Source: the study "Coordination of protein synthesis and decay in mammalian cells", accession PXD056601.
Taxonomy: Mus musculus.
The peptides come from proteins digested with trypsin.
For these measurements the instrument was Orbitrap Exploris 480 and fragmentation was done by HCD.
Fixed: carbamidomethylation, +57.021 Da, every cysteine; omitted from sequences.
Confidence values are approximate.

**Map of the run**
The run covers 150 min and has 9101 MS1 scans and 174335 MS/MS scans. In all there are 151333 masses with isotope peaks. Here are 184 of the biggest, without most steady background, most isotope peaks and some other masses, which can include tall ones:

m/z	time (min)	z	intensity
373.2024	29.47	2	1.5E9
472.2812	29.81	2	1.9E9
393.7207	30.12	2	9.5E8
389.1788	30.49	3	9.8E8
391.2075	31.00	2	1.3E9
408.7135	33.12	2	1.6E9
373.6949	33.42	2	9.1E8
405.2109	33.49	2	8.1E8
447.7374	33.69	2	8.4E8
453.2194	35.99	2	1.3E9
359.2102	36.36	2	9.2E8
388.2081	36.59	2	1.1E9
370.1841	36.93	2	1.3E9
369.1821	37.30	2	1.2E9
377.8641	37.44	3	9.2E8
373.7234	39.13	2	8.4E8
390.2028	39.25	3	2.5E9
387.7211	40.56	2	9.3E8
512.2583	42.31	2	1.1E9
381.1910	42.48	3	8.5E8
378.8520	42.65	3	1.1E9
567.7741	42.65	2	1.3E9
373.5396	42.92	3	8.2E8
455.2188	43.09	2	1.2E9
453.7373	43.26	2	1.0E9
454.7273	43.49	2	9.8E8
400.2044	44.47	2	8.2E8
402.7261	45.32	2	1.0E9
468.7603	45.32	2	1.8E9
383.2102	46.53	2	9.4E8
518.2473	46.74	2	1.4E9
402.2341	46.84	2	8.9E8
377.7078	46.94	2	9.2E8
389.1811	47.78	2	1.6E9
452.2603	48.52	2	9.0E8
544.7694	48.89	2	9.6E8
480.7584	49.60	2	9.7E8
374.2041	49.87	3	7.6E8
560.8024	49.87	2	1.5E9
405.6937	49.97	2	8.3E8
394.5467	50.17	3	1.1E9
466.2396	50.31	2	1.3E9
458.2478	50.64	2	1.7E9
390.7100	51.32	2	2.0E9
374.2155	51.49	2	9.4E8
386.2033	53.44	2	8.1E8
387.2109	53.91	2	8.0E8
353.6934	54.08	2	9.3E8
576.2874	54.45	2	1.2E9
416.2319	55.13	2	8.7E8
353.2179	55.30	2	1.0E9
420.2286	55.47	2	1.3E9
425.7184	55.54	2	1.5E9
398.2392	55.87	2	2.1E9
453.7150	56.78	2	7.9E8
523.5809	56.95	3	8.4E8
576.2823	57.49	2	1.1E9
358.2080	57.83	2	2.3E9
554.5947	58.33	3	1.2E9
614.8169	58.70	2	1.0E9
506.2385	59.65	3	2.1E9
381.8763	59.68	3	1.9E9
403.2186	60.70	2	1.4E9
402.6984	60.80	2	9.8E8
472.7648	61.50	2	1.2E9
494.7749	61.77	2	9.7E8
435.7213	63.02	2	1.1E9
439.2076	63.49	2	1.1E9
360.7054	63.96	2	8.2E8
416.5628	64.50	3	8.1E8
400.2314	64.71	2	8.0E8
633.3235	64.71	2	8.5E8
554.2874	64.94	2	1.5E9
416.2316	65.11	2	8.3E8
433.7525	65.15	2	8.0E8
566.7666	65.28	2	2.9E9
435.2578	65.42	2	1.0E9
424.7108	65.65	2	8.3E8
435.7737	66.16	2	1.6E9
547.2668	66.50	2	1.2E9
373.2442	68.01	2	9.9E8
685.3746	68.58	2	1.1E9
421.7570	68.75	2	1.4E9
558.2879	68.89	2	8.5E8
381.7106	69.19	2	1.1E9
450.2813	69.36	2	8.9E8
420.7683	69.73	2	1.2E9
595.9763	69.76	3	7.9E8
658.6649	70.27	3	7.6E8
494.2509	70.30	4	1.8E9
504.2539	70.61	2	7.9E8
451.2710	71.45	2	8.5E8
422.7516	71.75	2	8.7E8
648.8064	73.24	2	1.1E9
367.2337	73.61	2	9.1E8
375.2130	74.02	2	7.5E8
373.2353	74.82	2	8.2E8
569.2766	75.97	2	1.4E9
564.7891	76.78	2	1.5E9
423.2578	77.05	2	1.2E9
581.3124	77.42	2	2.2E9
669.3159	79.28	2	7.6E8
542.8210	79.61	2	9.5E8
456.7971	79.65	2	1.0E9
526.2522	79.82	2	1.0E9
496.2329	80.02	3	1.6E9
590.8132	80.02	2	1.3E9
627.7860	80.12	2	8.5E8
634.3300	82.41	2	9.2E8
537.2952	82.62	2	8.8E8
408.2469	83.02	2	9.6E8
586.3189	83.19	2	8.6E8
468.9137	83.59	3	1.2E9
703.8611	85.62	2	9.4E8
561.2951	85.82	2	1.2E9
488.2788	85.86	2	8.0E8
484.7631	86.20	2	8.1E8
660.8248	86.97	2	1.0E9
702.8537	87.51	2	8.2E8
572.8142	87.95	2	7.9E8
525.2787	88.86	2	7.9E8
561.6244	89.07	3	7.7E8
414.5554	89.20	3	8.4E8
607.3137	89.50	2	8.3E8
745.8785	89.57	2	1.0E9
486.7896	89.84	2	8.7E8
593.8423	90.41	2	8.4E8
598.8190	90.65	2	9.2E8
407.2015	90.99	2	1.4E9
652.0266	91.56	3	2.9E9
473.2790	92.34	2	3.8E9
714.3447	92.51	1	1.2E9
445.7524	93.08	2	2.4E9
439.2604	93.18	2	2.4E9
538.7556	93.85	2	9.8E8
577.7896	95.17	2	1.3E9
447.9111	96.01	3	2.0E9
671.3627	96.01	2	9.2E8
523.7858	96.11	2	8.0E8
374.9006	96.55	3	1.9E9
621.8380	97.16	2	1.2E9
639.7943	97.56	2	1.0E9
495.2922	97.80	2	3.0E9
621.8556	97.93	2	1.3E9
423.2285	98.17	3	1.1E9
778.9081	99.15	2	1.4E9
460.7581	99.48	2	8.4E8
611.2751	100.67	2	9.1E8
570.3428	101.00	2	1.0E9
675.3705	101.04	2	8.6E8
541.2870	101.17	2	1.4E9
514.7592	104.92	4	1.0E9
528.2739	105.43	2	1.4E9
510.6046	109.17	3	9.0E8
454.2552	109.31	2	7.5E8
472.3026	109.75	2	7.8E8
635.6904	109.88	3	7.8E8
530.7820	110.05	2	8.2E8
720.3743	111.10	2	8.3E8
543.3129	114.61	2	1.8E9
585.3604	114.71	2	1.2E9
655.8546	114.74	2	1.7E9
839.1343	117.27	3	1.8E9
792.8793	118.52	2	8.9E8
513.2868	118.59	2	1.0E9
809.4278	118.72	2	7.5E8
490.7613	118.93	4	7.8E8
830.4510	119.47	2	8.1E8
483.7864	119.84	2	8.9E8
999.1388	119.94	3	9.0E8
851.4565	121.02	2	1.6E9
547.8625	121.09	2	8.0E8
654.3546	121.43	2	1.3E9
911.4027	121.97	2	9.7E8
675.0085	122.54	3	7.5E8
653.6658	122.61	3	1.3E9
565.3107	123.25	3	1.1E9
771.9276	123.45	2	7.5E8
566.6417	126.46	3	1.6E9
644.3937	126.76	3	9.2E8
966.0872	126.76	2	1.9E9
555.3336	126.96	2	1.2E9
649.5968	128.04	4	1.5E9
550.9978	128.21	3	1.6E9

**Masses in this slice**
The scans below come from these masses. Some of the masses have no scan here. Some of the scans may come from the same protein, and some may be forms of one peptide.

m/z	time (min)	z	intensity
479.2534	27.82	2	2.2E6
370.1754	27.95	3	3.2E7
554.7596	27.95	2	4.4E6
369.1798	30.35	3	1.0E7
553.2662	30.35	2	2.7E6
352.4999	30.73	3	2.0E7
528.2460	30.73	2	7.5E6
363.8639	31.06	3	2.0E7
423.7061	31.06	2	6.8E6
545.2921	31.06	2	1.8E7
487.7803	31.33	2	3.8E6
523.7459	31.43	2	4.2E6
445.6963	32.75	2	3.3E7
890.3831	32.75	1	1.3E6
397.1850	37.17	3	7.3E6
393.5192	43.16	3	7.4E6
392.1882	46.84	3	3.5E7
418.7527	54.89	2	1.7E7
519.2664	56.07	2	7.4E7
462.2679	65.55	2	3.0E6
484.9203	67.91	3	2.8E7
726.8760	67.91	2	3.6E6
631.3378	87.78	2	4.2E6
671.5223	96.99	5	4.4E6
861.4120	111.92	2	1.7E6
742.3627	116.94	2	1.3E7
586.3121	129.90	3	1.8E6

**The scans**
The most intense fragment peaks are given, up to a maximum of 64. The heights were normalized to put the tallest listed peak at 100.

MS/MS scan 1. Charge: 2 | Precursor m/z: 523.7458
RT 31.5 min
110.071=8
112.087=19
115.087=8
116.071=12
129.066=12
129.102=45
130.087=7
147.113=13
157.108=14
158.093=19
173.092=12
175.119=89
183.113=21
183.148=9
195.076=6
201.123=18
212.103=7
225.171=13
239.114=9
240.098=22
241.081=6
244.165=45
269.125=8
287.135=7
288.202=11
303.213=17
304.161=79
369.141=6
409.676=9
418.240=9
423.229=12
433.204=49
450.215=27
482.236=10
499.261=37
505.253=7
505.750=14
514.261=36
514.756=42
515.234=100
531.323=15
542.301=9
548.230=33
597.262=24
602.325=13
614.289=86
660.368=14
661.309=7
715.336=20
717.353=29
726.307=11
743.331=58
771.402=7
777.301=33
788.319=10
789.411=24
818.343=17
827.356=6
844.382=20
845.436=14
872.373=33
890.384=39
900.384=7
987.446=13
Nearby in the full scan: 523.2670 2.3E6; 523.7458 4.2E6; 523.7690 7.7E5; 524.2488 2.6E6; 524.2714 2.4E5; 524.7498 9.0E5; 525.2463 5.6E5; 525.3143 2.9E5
Peaks accounted for: y1 +R = 175.119; y2 +E = 304.161; y3 +E = 433.204; y4 +D = 548.230; y7 +GGD = 777.301; y8 +L = 890.384; b5 = 499.261; b6 +D = 614.289; b7 +E = 743.331; b8 +E = 872.373; y1-H2O = 157.108; y1-NH3 = 158.093; y2-NH3 = 287.135; b5-NH3 = 482.236; b6-NH3 = 597.262; b7-NH3 = 726.307; a7 = 715.336; a8 = 844.382; p-NH3(2+) = 515.234; imm(R-NH3) = 112.087
Likeliest peptide: RLGGDDEER [confident, 99%]
From: Eukaryotic translation initiation factor 3 subunit A (Eif3a, P23116)
Further peaks fit a co-eluting peptide: QQEELDRK, 2+, precursor 523.27. Ions: y1 = 147.113; y2 = 303.213; y3 = 418.240; y4 = 531.323; y5 = 660.368; y6 = 789.411

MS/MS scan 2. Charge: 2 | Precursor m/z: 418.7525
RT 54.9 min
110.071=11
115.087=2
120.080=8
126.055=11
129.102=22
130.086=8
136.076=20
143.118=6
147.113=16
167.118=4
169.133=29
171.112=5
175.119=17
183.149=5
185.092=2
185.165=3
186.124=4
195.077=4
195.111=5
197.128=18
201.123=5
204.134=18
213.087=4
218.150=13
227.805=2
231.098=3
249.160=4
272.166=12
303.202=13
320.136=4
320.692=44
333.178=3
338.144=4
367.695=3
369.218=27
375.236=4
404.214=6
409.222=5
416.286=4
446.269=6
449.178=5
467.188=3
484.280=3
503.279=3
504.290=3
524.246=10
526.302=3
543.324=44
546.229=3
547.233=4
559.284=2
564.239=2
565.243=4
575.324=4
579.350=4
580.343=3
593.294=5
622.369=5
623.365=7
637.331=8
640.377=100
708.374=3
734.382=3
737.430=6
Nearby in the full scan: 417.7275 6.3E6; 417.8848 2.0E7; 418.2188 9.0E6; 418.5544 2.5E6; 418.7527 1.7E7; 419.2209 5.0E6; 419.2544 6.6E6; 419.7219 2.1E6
Peaks accounted for: y1 +R = 175.119; y3 +LS = 375.236; y4 +A = 446.269; y5 +P = 543.324; y5(2+) = 272.166; y6 +P = 640.377; y6(2+) = 320.692; y7 +P = 737.430; y7(2+) = 369.218; b2 +VP = 197.128; y5-NH3 = 526.302; y6-H2O = 622.369; a2 = 169.133; internal PP-CO = 167.118; internal PP = 195.111; internal LS = 201.123
Likeliest peptide: VPPPALSR [confident, 99%]
From: Eukaryotic translation initiation factor 3 subunit A (Eif3a, P23116)
Further peaks fit a co-eluting peptide: EAHEPLAVADAK, 3+, precursor 417.55. Ions: y1 = 147.113; y2 = 218.150; y3 = 333.178; b3 = 338.144; y4 = 404.214; b4 = 467.188; y5 = 503.279; b5 = 564.239

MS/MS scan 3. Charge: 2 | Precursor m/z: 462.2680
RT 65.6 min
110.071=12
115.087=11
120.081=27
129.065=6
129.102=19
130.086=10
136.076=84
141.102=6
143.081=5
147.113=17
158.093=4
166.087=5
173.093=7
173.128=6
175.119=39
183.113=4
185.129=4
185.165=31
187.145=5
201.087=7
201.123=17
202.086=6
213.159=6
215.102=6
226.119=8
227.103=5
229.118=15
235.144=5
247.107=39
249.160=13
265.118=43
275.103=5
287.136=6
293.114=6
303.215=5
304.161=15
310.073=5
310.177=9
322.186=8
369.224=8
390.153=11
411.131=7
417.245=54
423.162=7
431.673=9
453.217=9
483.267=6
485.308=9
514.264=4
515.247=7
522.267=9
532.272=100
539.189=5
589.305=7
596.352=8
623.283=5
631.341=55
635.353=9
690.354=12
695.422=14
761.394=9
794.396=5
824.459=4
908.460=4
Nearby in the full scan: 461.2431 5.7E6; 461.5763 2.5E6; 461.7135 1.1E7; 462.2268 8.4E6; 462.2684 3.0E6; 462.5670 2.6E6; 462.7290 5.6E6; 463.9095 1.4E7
Peaks accounted for: y1 +R = 175.119; y3 +PP = 369.224; y4 +N = 483.267; y5 +L = 596.352; y6 +V = 695.422; y7 +E = 824.459; b2 +VE = 229.118; y1-NH3 = 158.093; b3-H2O = 310.177; a2 = 201.123
Likeliest peptide: VEVLNPPR [fairly confident, 90%]
From: Ubiquitin-like domain-containing CTD phosphatase 1 (Ublcp1, Q8BGR9)
Further peaks fit a co-eluting peptide: YLAEFATGNDRK, 3+, precursor 462.23. Ions: y1 = 147.113; y2 = 303.215; y5 = 589.305; y6 = 690.354; y7 = 761.394; y8 = 908.460

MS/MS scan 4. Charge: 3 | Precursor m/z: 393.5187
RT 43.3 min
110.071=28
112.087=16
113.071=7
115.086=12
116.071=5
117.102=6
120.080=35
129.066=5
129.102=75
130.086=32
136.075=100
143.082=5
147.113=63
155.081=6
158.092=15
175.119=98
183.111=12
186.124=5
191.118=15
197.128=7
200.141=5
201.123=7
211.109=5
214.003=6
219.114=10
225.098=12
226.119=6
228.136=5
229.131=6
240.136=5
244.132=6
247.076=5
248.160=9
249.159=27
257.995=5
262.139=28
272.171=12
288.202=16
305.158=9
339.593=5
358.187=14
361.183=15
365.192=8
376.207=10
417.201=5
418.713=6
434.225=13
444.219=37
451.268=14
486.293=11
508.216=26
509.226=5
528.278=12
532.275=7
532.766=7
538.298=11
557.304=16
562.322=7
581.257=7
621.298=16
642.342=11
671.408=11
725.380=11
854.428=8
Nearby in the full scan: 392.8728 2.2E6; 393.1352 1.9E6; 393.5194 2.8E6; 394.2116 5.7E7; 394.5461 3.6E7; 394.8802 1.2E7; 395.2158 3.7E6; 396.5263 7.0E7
Peaks accounted for: y1 +R = 175.119; y2 +W[Trp->Kynurenin] = 365.192; y4 +SE = 581.257; b2 +KG = 186.124; y1-NH3 = 158.092; imm(R-NH3) = 112.087
Likeliest peptide: KGPEADSEW[Trp->Kynurenin]R [tentative, 40%]
From: Eukaryotic translation initiation factor 3 subunit A (Eif3a, P23116), if the peptide is right

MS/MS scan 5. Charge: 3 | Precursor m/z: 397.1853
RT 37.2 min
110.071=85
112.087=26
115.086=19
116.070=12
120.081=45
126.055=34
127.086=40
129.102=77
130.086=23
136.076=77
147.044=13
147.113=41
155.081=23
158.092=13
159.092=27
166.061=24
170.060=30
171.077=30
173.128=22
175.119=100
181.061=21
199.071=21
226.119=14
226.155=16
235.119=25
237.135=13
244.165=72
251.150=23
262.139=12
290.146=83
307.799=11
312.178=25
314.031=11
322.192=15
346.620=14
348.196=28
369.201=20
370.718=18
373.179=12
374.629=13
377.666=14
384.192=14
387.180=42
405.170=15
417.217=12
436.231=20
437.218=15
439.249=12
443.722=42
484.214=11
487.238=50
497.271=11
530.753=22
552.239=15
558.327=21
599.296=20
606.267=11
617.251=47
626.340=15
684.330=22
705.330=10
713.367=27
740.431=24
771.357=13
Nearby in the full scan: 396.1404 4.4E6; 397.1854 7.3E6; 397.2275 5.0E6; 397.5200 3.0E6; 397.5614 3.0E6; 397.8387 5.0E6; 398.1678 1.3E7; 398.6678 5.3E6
Peaks accounted for: y1 +R = 175.119; y2 +D = 290.146; y3 +D = 405.170; y5 +PD = 617.251; y6(2+) +R = 387.180; y7(2+) +L = 443.722; y8(2+) +S = 487.238; y9(2+) +S = 530.753; y1-NH3 = 158.092; b2-H2O = 199.071; b7-H2O(2+) = 384.192; internal RPDD = 484.214; imm(R-NH3) = 112.087
Likeliest peptide: ESSLRPDDDR [confident, 99%]
From: Eukaryotic translation initiation factor 3 subunit A (Eif3a, P23116)

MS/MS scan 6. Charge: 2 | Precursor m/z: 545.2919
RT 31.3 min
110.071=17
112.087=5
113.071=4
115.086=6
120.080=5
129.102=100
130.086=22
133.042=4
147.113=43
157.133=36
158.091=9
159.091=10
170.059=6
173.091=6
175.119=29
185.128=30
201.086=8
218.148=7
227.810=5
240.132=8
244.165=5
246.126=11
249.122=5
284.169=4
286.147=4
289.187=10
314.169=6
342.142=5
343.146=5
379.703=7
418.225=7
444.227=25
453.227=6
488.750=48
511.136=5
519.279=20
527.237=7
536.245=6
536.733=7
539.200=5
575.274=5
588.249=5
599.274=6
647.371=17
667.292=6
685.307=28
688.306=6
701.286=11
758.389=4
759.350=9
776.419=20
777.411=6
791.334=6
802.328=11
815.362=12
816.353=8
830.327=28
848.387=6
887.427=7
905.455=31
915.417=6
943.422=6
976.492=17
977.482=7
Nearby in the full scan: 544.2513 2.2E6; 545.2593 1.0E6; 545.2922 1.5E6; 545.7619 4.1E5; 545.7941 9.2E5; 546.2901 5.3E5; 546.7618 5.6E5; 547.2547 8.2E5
Peaks accounted for: y1 +K = 147.113; y2 +A = 218.148; y3 +A = 289.187; y4 +E = 418.225; y5 +T = 519.279; y6 +K = 647.371; y7 +E = 776.419; y8 +E = 905.455; y8(2+) = 453.227; y9 +A = 976.492; y9(2+) = 488.750; b2 +LA = 185.128; b3 +E = 314.169; y1-H2O = 129.102; y1-NH3 = 130.086; y7-H2O(2+) = 379.703; y8-H2O(2+) = 444.227; a2 = 157.133; internal AE-CO = 173.091; internal AE = 201.086
Likeliest peptide: LAEEKTEAAK [confident, 99%]
From: Eukaryotic translation initiation factor 3 subunit A (Eif3a, P23116)

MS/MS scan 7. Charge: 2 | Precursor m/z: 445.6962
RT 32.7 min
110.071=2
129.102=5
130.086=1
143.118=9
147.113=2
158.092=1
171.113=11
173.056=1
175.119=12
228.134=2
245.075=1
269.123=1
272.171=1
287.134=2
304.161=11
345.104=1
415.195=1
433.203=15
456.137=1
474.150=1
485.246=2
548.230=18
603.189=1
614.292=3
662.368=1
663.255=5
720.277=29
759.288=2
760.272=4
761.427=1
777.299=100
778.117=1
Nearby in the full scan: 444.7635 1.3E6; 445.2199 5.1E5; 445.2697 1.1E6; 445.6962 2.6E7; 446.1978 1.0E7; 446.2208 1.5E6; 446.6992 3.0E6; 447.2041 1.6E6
Relative to scan 1, this peptide measures about 156.10 Da lighter. Shared peaks include that scan's y1, y2, y3, y4 and y7.
Peaks accounted for: y1 +R = 175.119; y2 +E = 304.161; y3 +E = 433.203; y4 +D = 548.230; y5 +D = 663.255; y6 +G = 720.277; y7 +G = 777.299; b2 +LG = 171.113; b3 +G = 228.134; y1-NH3 = 158.092; y2-NH3 = 287.134; y3-H2O = 415.195; y7-H2O = 759.288; y7-NH3 = 760.272; a2 = 143.118; internal GD = 173.056; internal DE = 245.075; internal GGDD = 345.104
Likeliest peptide: LGGDDEER [confident, 99%]
From: Eukaryotic translation initiation factor 3 subunit A (Eif3a, P23116)

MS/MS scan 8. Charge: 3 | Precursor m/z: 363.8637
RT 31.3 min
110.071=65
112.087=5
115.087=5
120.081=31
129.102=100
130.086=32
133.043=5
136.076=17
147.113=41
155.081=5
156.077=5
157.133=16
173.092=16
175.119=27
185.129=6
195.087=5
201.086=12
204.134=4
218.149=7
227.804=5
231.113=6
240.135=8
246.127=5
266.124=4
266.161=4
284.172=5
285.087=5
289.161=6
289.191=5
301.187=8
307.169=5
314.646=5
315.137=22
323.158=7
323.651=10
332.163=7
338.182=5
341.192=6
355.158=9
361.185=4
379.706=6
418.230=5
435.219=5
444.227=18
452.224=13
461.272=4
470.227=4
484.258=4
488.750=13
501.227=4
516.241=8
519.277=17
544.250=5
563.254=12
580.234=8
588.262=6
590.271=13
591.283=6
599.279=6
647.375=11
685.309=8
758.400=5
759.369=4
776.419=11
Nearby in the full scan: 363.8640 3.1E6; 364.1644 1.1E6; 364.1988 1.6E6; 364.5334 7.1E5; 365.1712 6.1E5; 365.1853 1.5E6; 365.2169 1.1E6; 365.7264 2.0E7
The same neutral mass as scan 6, at another charge and at about the same time. Recurring here: scan 6's y1, y2, y3, y4, y5, y6, y7 and y9(2+).
Peaks accounted for: y1 +K = 147.113; y2 +A = 218.149; y3 +A = 289.191; y4 +E = 418.230; y5 +T = 519.277; y6 +K = 647.375; y7 +E = 776.419; y9(2+) +AE = 488.750; b2 +LA = 185.129; y1-H2O = 129.102; y1-NH3 = 130.086; y7-H2O = 758.400; y7-H2O(2+) = 379.706; y8-H2O(2+) = 444.227; a2 = 157.133
Likeliest peptide: LAEEKTEAAK [confident, 99%]
From: Eukaryotic translation initiation factor 3 subunit A (Eif3a, P23116)

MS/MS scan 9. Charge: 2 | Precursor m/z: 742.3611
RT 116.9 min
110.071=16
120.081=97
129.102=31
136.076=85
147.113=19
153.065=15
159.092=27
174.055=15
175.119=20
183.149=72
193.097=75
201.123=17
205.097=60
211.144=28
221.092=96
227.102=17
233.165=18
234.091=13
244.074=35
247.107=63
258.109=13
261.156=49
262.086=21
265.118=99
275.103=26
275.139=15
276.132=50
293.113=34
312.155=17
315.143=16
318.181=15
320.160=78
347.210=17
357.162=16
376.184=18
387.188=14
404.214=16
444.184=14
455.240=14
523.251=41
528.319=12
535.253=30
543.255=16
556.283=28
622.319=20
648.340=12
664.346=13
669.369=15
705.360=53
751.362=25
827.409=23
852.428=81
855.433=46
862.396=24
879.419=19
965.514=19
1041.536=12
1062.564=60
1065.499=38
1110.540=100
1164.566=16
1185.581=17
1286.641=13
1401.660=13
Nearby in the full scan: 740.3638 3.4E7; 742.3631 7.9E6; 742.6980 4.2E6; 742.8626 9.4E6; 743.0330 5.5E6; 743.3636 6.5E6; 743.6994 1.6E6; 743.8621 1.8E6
Peaks accounted for: y1 +K = 147.113; y2 +N = 261.156; y3 +D = 376.184; y4 +F = 523.251; y5 +V = 622.319; y6 +E = 751.362; y7 +Q = 879.419; y8 +W = 1065.499; y9 +V = 1164.566; b2 +GY = 221.092; b3 +V = 320.160; y1-H2O = 129.102; a2 = 193.097; internal WQE = 444.184; internal VWQE = 543.255; imm(F) = 120.081; imm(Y) = 136.076; imm(W) = 159.092
Likeliest peptide: GYVVWQEVFDNK [confident, 99%]
From: Beta-hexosaminidase subunit alpha (Hexa, P29416)

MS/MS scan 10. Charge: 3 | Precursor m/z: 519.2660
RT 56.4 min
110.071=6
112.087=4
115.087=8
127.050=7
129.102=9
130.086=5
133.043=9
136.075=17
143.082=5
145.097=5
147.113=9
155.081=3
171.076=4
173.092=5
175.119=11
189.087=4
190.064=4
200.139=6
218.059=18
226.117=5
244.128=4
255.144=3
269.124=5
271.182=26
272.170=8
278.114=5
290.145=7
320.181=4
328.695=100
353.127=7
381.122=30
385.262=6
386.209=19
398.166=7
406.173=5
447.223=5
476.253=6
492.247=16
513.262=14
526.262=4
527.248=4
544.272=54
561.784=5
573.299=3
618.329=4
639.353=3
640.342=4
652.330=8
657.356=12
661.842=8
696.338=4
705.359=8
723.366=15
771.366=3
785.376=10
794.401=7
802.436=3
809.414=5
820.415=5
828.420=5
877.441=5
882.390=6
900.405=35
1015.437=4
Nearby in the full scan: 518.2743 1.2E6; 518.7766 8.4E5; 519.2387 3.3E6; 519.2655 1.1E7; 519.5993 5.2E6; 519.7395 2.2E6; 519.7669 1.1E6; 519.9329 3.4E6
Peaks accounted for: y1 +R = 175.119; y2 +P = 272.170; y4(2+) +RI = 271.182; y5(2+) +D = 328.695; y6(2+) +D = 386.209; y8(2+) +PD = 492.247; y12(3+) = 476.253; b5 = 573.299; b7 +PD = 785.376; b8 +D = 900.405; b9 +D = 1015.437; y2-NH3 = 255.144; y5-NH3 = 639.353; y5-NH3(2+) = 320.181; y9-NH3(2+) = 561.784; y10-NH3(2+) = 618.329; y11-NH3(2+) = 661.842; y12-NH3(2+) = 705.359; b8-H2O = 882.390; a2 = 189.087; p-H2O(3+) = 513.262; imm(R-NH3) = 112.087
Likeliest peptide: ESSLRPDDDRIPR [confident, 99%]
From: Eukaryotic translation initiation factor 3 subunit A (Eif3a, P23116)
Further peaks fit a co-eluting peptide: CGYLPGNEK, 2+, precursor 519.24. Ions: y1 = 147.113; b2 = 218.059; b3 = 381.122; y5 = 544.272; y6 = 657.356; y7 = 820.415; y8 = 877.441

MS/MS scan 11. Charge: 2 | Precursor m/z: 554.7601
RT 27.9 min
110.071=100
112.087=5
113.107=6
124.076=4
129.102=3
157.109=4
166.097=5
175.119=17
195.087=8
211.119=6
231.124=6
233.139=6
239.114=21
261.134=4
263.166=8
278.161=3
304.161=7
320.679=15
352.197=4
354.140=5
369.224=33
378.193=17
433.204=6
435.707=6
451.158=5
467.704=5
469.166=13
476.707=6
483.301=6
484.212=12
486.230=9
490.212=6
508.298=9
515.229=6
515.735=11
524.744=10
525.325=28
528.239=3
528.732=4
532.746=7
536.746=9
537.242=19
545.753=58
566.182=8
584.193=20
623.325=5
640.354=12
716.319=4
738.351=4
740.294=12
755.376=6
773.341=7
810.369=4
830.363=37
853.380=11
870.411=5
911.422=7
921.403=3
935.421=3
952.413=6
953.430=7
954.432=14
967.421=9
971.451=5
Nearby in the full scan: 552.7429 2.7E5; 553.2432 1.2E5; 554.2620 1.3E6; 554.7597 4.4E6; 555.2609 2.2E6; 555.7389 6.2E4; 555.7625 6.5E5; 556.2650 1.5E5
Peaks accounted for: y1 +R = 175.119; y3 +PP = 369.224; y4 +R = 525.325; y4(2+) = 263.166; y5 +D = 640.354; y5(2+) = 320.679; y6 +D = 755.376; y6(2+) = 378.193; y7 +D = 870.411; y7(2+) = 435.707; y8 +T = 971.451; y8(2+) = 486.230; b2 +HT = 239.114; b3 +D = 354.140; b4 +D = 469.166; b5 +D = 584.193; b6 +R = 740.294; b8(2+) +PP = 467.704; y1-H2O = 157.109; y3-NH3 = 352.197; y4-NH3 = 508.298; y5-NH3 = 623.325; y6-NH3 = 738.351; y7-NH3 = 853.380; y8-NH3 = 954.432; b4-H2O = 451.158; b5-H2O = 566.182; a2 = 211.119; p-H2O(2+) = 545.753; internal DDRP = 484.212; imm(H) = 110.071; imm(R-NH3) = 112.087
Likeliest peptide: HTDDDRPPR [confident, 99%]
From: Eukaryotic translation initiation factor 3 subunit A (Eif3a, P23116)

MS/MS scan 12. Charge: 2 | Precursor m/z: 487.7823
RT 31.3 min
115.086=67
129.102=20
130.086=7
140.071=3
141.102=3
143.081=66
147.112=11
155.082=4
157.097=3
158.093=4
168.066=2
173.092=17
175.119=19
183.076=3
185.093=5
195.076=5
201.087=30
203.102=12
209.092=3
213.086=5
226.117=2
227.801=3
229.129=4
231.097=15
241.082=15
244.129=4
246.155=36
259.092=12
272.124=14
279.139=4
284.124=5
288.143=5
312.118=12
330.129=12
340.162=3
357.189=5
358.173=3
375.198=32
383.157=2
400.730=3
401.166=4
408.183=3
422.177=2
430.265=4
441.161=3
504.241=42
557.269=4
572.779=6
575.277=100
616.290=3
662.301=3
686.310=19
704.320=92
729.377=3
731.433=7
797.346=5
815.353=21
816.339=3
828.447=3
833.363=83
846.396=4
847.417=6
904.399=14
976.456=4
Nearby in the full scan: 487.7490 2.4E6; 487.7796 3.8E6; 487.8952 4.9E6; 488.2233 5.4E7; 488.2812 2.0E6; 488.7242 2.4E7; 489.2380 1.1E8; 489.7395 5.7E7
Peaks accounted for: y1 +K = 147.112; y6 = 731.433; y7(2+) +K = 430.265; b2 +DK = 244.129; b5 +DKE = 616.290; b6 +L = 729.377; b7 +V = 828.447; y1-H2O = 129.102; y1-NH3 = 130.086; b2-H2O = 226.117
Likeliest peptide: DKDKELVK [leaning, 80%]
From: Ubiquitin-like domain-containing CTD phosphatase 1 (Ublcp1, Q8BGR9), if the peptide is right

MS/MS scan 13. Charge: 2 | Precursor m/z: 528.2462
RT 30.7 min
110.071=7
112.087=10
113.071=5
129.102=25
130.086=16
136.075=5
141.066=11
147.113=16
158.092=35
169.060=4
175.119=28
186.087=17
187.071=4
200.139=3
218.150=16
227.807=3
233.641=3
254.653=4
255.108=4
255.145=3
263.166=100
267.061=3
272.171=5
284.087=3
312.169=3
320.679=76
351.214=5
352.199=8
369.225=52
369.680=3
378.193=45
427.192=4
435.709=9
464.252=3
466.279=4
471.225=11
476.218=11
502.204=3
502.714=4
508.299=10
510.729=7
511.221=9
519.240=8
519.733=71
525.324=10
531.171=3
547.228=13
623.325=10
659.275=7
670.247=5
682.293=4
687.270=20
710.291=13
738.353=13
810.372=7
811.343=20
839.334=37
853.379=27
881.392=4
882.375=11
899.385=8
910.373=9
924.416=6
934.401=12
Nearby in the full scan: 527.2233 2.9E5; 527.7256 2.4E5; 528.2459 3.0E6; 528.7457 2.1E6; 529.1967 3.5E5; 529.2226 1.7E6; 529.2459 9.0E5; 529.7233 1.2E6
Peaks accounted for: y1 +R = 175.119; y2 +P = 272.171; y3 +P = 369.225; y4 +R = 525.324; y4(2+) = 263.166; y5(2+) +D = 320.679; y6(2+) +D = 378.193; y7(2+) +D = 435.709; y8(2+) +A = 471.225; b2 +NA = 186.087; b5 +DDD = 531.171; b6 +R = 687.270; y2-NH3 = 255.145; y3-H2O = 351.214; y3-NH3 = 352.199; y4-NH3 = 508.299; y4-NH3(2+) = 254.653; y5-NH3 = 623.325; y5-NH3(2+) = 312.169; y6-NH3 = 738.353; y6-NH3(2+) = 369.680; y7-NH3 = 853.379; y7-NH3(2+) = 427.192; y8-NH3 = 924.416; b2-NH3 = 169.060; b3-NH3 = 284.087; b6-NH3 = 670.247; a2 = 158.092; a6 = 659.275; p-H2O(2+) = 519.240; p-NH3(2+) = 519.733; internal AD = 187.071; imm(R-NH3) = 112.087
Likeliest peptide: NADDDRPPR [confident, 99%]
From: Eukaryotic translation initiation factor 3 subunit A (Eif3a, P23116)

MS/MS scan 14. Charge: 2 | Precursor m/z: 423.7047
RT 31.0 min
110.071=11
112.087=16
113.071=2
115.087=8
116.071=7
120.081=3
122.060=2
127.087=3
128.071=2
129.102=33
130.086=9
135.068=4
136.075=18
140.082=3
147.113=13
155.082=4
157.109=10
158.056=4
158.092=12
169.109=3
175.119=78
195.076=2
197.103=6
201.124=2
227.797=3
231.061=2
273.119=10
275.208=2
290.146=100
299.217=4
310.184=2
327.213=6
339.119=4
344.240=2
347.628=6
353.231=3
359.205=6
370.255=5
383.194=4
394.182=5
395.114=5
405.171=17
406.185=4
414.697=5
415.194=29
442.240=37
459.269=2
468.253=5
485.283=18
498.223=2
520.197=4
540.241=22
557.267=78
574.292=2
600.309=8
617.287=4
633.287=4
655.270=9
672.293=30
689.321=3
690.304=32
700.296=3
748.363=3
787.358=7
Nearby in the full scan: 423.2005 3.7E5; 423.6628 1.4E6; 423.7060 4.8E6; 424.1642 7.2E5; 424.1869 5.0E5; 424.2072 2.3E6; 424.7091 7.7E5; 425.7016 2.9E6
Peaks accounted for: y1 +R = 175.119; y2 +D = 290.146; y3 +D = 405.171; y4 +D = 520.197; y5 +L = 633.287; y6 +G = 690.304; b3 +RGL = 327.213; b4 +D = 442.240; b5 +D = 557.267; b6 +D = 672.293; y1-H2O = 157.109; y1-NH3 = 158.092; y2-NH3 = 273.119; b2-NH3 = 197.103; b3-NH3 = 310.184; b5-NH3 = 540.241; b6-NH3 = 655.270; a3 = 299.217; p-H2O(2+) = 414.697; p-NH3(2+) = 415.194; internal DD = 231.061; imm(R-NH3) = 112.087
Likeliest peptide: RGLDDDR [confident, 98%]
From: Eukaryotic translation initiation factor 3 subunit A (Eif3a, P23116)

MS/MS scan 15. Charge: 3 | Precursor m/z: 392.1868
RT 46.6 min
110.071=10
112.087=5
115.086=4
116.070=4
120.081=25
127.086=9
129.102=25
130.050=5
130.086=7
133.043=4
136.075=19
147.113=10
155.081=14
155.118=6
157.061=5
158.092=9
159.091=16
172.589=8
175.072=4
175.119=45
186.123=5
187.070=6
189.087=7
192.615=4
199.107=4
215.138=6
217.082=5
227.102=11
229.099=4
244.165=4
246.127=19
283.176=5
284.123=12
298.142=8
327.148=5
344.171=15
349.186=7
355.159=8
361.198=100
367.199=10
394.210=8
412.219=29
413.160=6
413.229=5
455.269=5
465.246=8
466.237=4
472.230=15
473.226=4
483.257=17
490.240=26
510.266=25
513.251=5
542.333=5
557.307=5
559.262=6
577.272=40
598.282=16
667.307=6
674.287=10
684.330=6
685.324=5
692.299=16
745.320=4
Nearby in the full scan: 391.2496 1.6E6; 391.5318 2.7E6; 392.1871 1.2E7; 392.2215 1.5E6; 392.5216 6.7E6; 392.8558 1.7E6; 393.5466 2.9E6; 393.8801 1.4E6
Peaks accounted for: y1 +R = 175.119; y2 +W = 361.198; y3 +E = 490.240; y4 +S = 577.272; y5 +D = 692.299; b2 +KG = 186.123; b3 +P = 283.176; b4 +E = 412.219; b5 +A = 483.257; b6 +D = 598.282; y1-NH3 = 158.092; y2-NH3 = 344.171; y2-NH3(2+) = 172.589; y3-H2O = 472.230; y4-H2O = 559.262; y5-H2O = 674.287; y6-H2O = 745.320; b4-H2O = 394.210; b5-H2O = 465.246; b7-H2O = 667.307; internal GP-CO = 127.086; internal GP = 155.081; internal AD = 187.070; internal SE-CO = 189.087; internal PE-CO = 199.107; internal SE = 217.082; internal PE = 227.102; internal GPE = 284.123; internal PEA = 298.142; internal GPEA = 355.159; imm(R-NH3) = 112.087; imm(W) = 159.091
Likeliest peptide: KGPEADSEWR [confident, 99%]
From: Eukaryotic translation initiation factor 3 subunit A (Eif3a, P23116)

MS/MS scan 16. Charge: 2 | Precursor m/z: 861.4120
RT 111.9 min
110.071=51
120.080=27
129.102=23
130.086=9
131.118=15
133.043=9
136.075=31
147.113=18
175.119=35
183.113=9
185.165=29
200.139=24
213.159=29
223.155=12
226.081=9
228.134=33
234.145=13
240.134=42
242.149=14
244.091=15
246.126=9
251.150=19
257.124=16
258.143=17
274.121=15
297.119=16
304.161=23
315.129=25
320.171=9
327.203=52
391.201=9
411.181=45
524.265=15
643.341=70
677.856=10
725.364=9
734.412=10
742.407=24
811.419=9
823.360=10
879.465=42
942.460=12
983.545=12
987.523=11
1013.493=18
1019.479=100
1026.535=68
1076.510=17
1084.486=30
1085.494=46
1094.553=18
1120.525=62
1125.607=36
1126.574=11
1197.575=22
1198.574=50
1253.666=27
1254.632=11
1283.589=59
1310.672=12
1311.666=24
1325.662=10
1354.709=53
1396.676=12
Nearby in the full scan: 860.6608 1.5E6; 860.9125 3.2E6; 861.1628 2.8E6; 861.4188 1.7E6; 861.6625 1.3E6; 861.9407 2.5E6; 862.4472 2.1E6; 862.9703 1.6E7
Peaks accounted for: y1 +R = 175.119; y9 = 1085.494; y10 +L = 1198.574; y11 +L = 1311.666; b2 +LC = 274.121; b3 +H = 411.181; b4 +L = 524.265; a2 = 246.126; imm(H) = 110.071; imm(F) = 120.080; imm(C(cam)) = 133.043
Likeliest peptide: LCHLLGMN[Deamidated]VMEFTR [tentative, 45%]
From: Myosin-10 (Myh10, Q61879), if the peptide is right

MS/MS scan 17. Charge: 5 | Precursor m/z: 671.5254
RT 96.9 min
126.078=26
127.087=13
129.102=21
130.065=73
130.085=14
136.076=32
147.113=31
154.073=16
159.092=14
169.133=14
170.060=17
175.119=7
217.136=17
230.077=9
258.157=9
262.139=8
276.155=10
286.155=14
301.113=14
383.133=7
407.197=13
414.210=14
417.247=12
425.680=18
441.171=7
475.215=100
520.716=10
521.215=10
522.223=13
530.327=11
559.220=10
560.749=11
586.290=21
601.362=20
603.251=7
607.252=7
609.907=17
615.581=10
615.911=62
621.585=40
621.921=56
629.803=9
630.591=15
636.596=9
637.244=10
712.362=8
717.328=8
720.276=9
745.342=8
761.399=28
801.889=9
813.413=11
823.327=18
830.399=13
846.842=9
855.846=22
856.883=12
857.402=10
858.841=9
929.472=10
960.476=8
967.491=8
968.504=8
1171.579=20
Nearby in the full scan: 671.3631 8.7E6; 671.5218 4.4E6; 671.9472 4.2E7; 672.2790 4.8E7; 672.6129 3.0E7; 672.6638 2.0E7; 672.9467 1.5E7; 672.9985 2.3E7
Peaks accounted for: y1 +K = 147.113; b12 = 1171.579; y1-H2O = 129.102; y1-NH3 = 130.085; imm(Y) = 136.076
Likeliest peptide: SPGEVTGFGEPLSPGEIRFIEN[Deamidated]QEKYGEASK [doubtful, 30%] / NGSGSGFVPDSLRCWQLASYVHAWMSERR [doubtful, 15%] / SPGEVTGFGEPLSPGEIRFIENQ[Deamidated]EKYGEASK [doubtful, 10%] / SPGEVTGFGEPLSPGEIRFIENQEKYGEASK via the M+1 peak [doubtful, 5%]
From: Bromodomain containing 10 (Brd10, H3BKP8), if the peptide is right

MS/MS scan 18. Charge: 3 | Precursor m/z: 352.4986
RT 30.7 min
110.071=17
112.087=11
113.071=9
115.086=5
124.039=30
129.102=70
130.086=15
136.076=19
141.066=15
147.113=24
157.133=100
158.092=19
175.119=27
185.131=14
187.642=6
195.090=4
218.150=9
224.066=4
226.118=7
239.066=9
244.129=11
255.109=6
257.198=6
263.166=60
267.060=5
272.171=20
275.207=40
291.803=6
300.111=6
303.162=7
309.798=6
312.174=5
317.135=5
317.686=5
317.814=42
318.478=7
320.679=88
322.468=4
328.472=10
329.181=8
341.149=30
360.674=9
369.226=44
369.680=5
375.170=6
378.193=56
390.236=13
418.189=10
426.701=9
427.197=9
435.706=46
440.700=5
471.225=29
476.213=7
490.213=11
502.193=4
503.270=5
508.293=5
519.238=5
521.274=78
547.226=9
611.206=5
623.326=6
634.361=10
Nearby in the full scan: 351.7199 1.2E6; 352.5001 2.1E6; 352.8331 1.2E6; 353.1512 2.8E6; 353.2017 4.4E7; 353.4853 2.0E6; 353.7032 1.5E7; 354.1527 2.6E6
The same neutral mass as scan 13, in a different charge state and at about the same time. Shared peaks include scan 13's y1, y2, y3, y4(2+), y5(2+), y6(2+), y7(2+) and y8(2+).
Peaks accounted for: y1 +R = 175.119; y2 +P = 272.171; y3 +P = 369.226; y4(2+) +R = 263.166; y5(2+) +D = 320.679; y6(2+) +D = 378.193; y7(2+) +D = 435.706; y8(2+) +A = 471.225; y4-NH3 = 508.293; y5-NH3 = 623.326; y6-NH3(2+) = 369.680; y7-H2O(2+) = 426.701; y7-NH3(2+) = 427.197; a2 = 158.092; imm(R-NH3) = 112.087
Likeliest peptide: NADDDRPPR [confident, 99%]
From: Eukaryotic translation initiation factor 3 subunit A (Eif3a, P23116)

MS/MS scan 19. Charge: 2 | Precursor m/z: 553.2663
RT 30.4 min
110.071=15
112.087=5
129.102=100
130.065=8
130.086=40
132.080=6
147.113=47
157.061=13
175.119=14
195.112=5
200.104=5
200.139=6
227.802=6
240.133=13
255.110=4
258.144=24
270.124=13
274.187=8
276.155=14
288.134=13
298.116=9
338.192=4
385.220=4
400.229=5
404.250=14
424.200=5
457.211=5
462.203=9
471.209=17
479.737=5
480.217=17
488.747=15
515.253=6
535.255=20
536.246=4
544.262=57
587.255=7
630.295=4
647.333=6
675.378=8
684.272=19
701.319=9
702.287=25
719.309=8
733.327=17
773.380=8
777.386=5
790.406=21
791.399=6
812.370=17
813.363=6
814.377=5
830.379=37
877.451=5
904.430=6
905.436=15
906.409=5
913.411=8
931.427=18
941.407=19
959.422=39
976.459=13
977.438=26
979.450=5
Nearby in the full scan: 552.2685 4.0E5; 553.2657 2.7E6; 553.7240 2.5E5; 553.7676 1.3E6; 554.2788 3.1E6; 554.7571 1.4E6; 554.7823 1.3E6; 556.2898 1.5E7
Peaks accounted for: y1 +K = 147.113; y2 +E = 276.155; y3 +K = 404.250; y5 +RD = 675.378; y5(2+) = 338.192; y6 +D = 790.406; y7(2+) +W = 488.747; b4 = 587.255; b5 +D = 702.287; b6 +K = 830.379; b7 +E = 959.422; b7(2+) = 480.217; y1-H2O = 129.102; y1-NH3 = 130.086; y2-H2O = 258.144; y6-NH3 = 773.380; y7-H2O(2+) = 479.737; b2-H2O = 298.116; b5-H2O = 684.272; b6-H2O = 812.370; b7-H2O = 941.407; b7-H2O(2+) = 471.209; a2 = 288.134; a7 = 931.427; p-H2O(2+) = 544.262; internal RDK = 400.229; imm(R-NH3) = 112.087
Likeliest peptide: EWDRDKEK [confident, 99%]
From: Eukaryotic translation initiation factor 3 subunit A (Eif3a, P23116)

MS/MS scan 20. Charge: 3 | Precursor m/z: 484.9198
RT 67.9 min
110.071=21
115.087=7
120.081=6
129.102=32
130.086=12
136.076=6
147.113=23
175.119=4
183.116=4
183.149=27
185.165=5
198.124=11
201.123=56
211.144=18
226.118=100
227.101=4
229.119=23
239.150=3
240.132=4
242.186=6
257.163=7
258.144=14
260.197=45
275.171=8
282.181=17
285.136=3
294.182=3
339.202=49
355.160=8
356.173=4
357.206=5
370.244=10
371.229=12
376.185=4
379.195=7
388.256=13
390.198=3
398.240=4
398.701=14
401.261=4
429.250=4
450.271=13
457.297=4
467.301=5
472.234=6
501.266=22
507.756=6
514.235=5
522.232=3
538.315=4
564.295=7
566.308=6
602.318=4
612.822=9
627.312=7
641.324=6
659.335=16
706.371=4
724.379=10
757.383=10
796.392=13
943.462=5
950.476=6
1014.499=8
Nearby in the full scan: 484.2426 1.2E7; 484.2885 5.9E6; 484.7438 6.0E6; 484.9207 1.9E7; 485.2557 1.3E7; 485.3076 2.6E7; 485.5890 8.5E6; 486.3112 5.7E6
Peaks accounted for: y1 +K = 147.113; y2 +Q = 275.171; y4 +PE = 501.266; y5 +T = 602.318; y6 +G = 659.335; y7 +H = 796.392; y7(2+) = 398.701; y8 +F = 943.462; y8(2+) = 472.234; y9 +A = 1014.499; y9(2+) = 507.756; y10(2+) +L = 564.295; y11(2+) +P = 612.822; b2 +VE = 229.119; y1-H2O = 129.102; y1-NH3 = 130.086; y2-NH3 = 258.144; y6-H2O = 641.324; a2 = 201.123; internal PLA = 282.181; internal PEQ = 355.160; internal AFH = 356.173; internal PLAF = 429.250; internal PLAFH = 566.308; imm(H) = 110.071; imm(F) = 120.081
Likeliest peptide: VEPLAFHGTPEQK [confident, 99%]
From: Beta-hexosaminidase subunit alpha (Hexa, P29416)

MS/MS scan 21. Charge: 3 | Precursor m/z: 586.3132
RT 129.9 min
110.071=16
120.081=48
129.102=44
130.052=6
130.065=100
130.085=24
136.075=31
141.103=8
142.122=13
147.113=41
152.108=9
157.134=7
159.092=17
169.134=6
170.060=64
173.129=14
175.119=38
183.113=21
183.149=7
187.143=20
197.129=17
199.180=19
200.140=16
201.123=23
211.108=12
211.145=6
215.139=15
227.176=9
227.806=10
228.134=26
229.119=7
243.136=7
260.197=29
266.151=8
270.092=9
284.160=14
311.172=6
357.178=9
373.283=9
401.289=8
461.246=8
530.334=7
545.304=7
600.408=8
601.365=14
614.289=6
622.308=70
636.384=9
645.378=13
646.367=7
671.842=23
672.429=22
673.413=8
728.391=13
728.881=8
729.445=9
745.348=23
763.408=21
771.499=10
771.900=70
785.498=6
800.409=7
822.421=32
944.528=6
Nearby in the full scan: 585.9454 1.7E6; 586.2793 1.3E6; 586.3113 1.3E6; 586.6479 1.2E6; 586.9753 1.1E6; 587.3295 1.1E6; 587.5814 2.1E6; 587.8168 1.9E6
Peaks accounted for: y1 +R = 175.119; y4 +QLE = 545.304; y6 +AF = 763.408; y10(2+) = 622.308; y11(2+) +V = 671.842; y12(2+) +L = 728.391; y13(2+) +S = 771.900; y14(2+) +T = 822.421; b2 +LT = 215.139; b2-H2O = 197.129; b3-H2O = 284.160; a2 = 187.143; imm(F) = 120.081
Likeliest peptide: LTSLVPFVDAFQLER and a sodium ion in place of a proton (+21.982 Da), position not fixed by the fragments [fairly confident, 90%]
From: Eukaryotic translation initiation factor 3 subunit A (Eif3a, P23116)

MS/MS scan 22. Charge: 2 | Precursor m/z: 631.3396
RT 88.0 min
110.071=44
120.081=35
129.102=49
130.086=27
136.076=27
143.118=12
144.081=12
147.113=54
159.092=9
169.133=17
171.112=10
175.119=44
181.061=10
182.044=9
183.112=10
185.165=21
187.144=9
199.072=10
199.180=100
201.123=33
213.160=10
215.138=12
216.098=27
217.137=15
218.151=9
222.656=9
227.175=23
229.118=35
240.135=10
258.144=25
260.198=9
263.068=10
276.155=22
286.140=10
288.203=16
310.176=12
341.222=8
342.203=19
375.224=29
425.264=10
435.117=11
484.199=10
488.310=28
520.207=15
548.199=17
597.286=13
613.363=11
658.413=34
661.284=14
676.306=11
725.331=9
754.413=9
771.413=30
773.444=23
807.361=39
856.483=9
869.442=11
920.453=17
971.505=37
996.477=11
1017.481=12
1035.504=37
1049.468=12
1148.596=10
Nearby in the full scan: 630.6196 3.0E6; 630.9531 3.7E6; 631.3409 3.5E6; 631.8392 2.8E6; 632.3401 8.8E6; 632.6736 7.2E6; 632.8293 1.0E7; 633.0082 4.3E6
Peaks accounted for: y1 +K = 147.113; y2 +E = 276.155; y3 +V = 375.224; y4 +I = 488.310; y6 +GI = 658.413; y7 +D = 773.444; y9 +DM[Oxidation] = 1035.504; y10 +L = 1148.596; b2 +LL = 227.175; b3 +D = 342.203; b6 +M[Oxidation]DG = 661.284; y1-H2O = 129.102; y1-NH3 = 130.086; y2-H2O = 258.144; y8-CH4SO = 856.483; y9-CH4SO = 971.505; b6-CH4SO = 597.286; b8-H2O = 869.442; a2 = 199.180; internal DGI = 286.140; internal DM[Oxidation]DG = 435.117
Likeliest peptide: LLDM[Oxidation]DGIIVEK [confident, 99%]
From: Eukaryotic translation initiation factor 3 subunit A (Eif3a, P23116)

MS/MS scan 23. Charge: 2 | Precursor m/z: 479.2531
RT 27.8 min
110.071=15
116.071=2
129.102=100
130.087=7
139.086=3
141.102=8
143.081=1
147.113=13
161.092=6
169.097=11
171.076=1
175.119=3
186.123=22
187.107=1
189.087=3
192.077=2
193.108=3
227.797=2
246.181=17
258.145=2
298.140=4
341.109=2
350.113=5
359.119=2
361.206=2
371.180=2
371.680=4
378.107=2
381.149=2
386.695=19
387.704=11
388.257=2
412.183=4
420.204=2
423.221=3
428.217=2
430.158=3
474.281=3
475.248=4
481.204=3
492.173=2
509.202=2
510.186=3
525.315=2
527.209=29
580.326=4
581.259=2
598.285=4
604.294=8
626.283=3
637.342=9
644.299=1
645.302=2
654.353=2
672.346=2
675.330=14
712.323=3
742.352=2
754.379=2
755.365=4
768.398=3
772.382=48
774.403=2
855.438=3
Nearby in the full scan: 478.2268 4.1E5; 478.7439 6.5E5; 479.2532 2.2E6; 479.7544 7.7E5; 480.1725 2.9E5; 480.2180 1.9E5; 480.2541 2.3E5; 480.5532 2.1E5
Peaks accounted for: y1 +K = 147.113; y2 +V = 246.181; y3 +D = 361.206; y4 +N = 475.248; y5 +E = 604.294; y6 +A = 675.330; y7 +P = 772.382; y7(2+) = 386.695; b2 +GK = 186.123; b7 = 712.323; y1-H2O = 129.102; y1-NH3 = 130.087; y7-H2O = 754.379; b2-NH3 = 169.097; internal PAE = 298.140; internal END-H2O = 341.109; internal END = 359.119; internal PAEN = 412.183; internal AEND = 430.158; internal PAEND = 527.209
Likeliest peptide: GKPAENDVK [confident, 99%]
From: Ubiquitin-like domain-containing CTD phosphatase 1 (Ublcp1, Q8BGR9)

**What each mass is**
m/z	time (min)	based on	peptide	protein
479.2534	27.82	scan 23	GKPAENDVK	Ublcp1
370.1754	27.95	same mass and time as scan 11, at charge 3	HTDDDRPPR	Eif3a
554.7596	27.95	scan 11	HTDDDRPPR	Eif3a
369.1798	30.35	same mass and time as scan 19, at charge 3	EWDRDKEK	Eif3a
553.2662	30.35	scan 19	EWDRDKEK	Eif3a
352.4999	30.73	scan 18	NADDDRPPR	Eif3a
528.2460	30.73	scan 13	NADDDRPPR	Eif3a
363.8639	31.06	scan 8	LAEEKTEAAK	Eif3a
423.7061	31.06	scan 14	RGLDDDR	Eif3a
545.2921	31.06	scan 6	LAEEKTEAAK	Eif3a
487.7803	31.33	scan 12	DKDKELVK (uncertain)	Ublcp1, if the peptide is right
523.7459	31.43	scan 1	RLGGDDEER	Eif3a
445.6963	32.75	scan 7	LGGDDEER	Eif3a
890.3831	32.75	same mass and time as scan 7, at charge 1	LGGDDEER	Eif3a
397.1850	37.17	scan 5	ESSLRPDDDR	Eif3a
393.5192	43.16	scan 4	KGPEADSEW[Trp->Kynurenin]R (only a guess)	Eif3a, if the peptide is right
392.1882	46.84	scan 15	KGPEADSEWR	Eif3a
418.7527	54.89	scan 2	VPPPALSR	Eif3a
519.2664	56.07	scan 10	ESSLRPDDDRIPR	Eif3a
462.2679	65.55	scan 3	VEVLNPPR	Ublcp1
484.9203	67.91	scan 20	VEPLAFHGTPEQK	Hexa
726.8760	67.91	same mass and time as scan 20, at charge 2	VEPLAFHGTPEQK	Hexa
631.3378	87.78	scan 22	LLDM[Oxidation]DGIIVEK	Eif3a
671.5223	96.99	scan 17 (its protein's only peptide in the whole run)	SPGEVTGFGEPLSPGEIRFIEN[Deamidated]QEKYGEASK (only a guess)	Brd10, if the peptide is right (rests on one peptide)
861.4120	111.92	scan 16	LCHLLGMN[Deamidated]VMEFTR (only a guess)	Myh10, if the peptide is right
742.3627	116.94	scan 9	GYVVWQEVFDNK	Hexa
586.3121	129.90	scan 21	LTSLVPFVDAFQLER and a sodium ion in place of a proton (+21.982 Da), position not fixed by the fragments	Eif3a

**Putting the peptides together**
- Scans 1, 2, 5, 6, 7, 8, 10, 11, 13, 14, 15, 18, 19, 21 and 22: 13 peptides of Eukaryotic translation initiation factor 3 subunit A (Eif3a, P23116). These scans cover residues 96-105, 341-351, 455-469, 901-910, 938-966, 991-999, 1011-1019, 1163-1170 and 1294-1301 of its 1344 residues. Scan 4 may belong here too.
- Scans 3 and 23: 2 peptides of Ubiquitin-like domain-containing CTD phosphatase 1 (Ublcp1, Q8BGR9). These scans cover residues 52-60 and 127-134 of its 318 residues. Scan 12 may belong here too.
- Scans 9 and 20: 2 peptides of Beta-hexosaminidase subunit alpha (Hexa, P29416). These scans cover residues 368-379 and 436-448 of its 528 residues.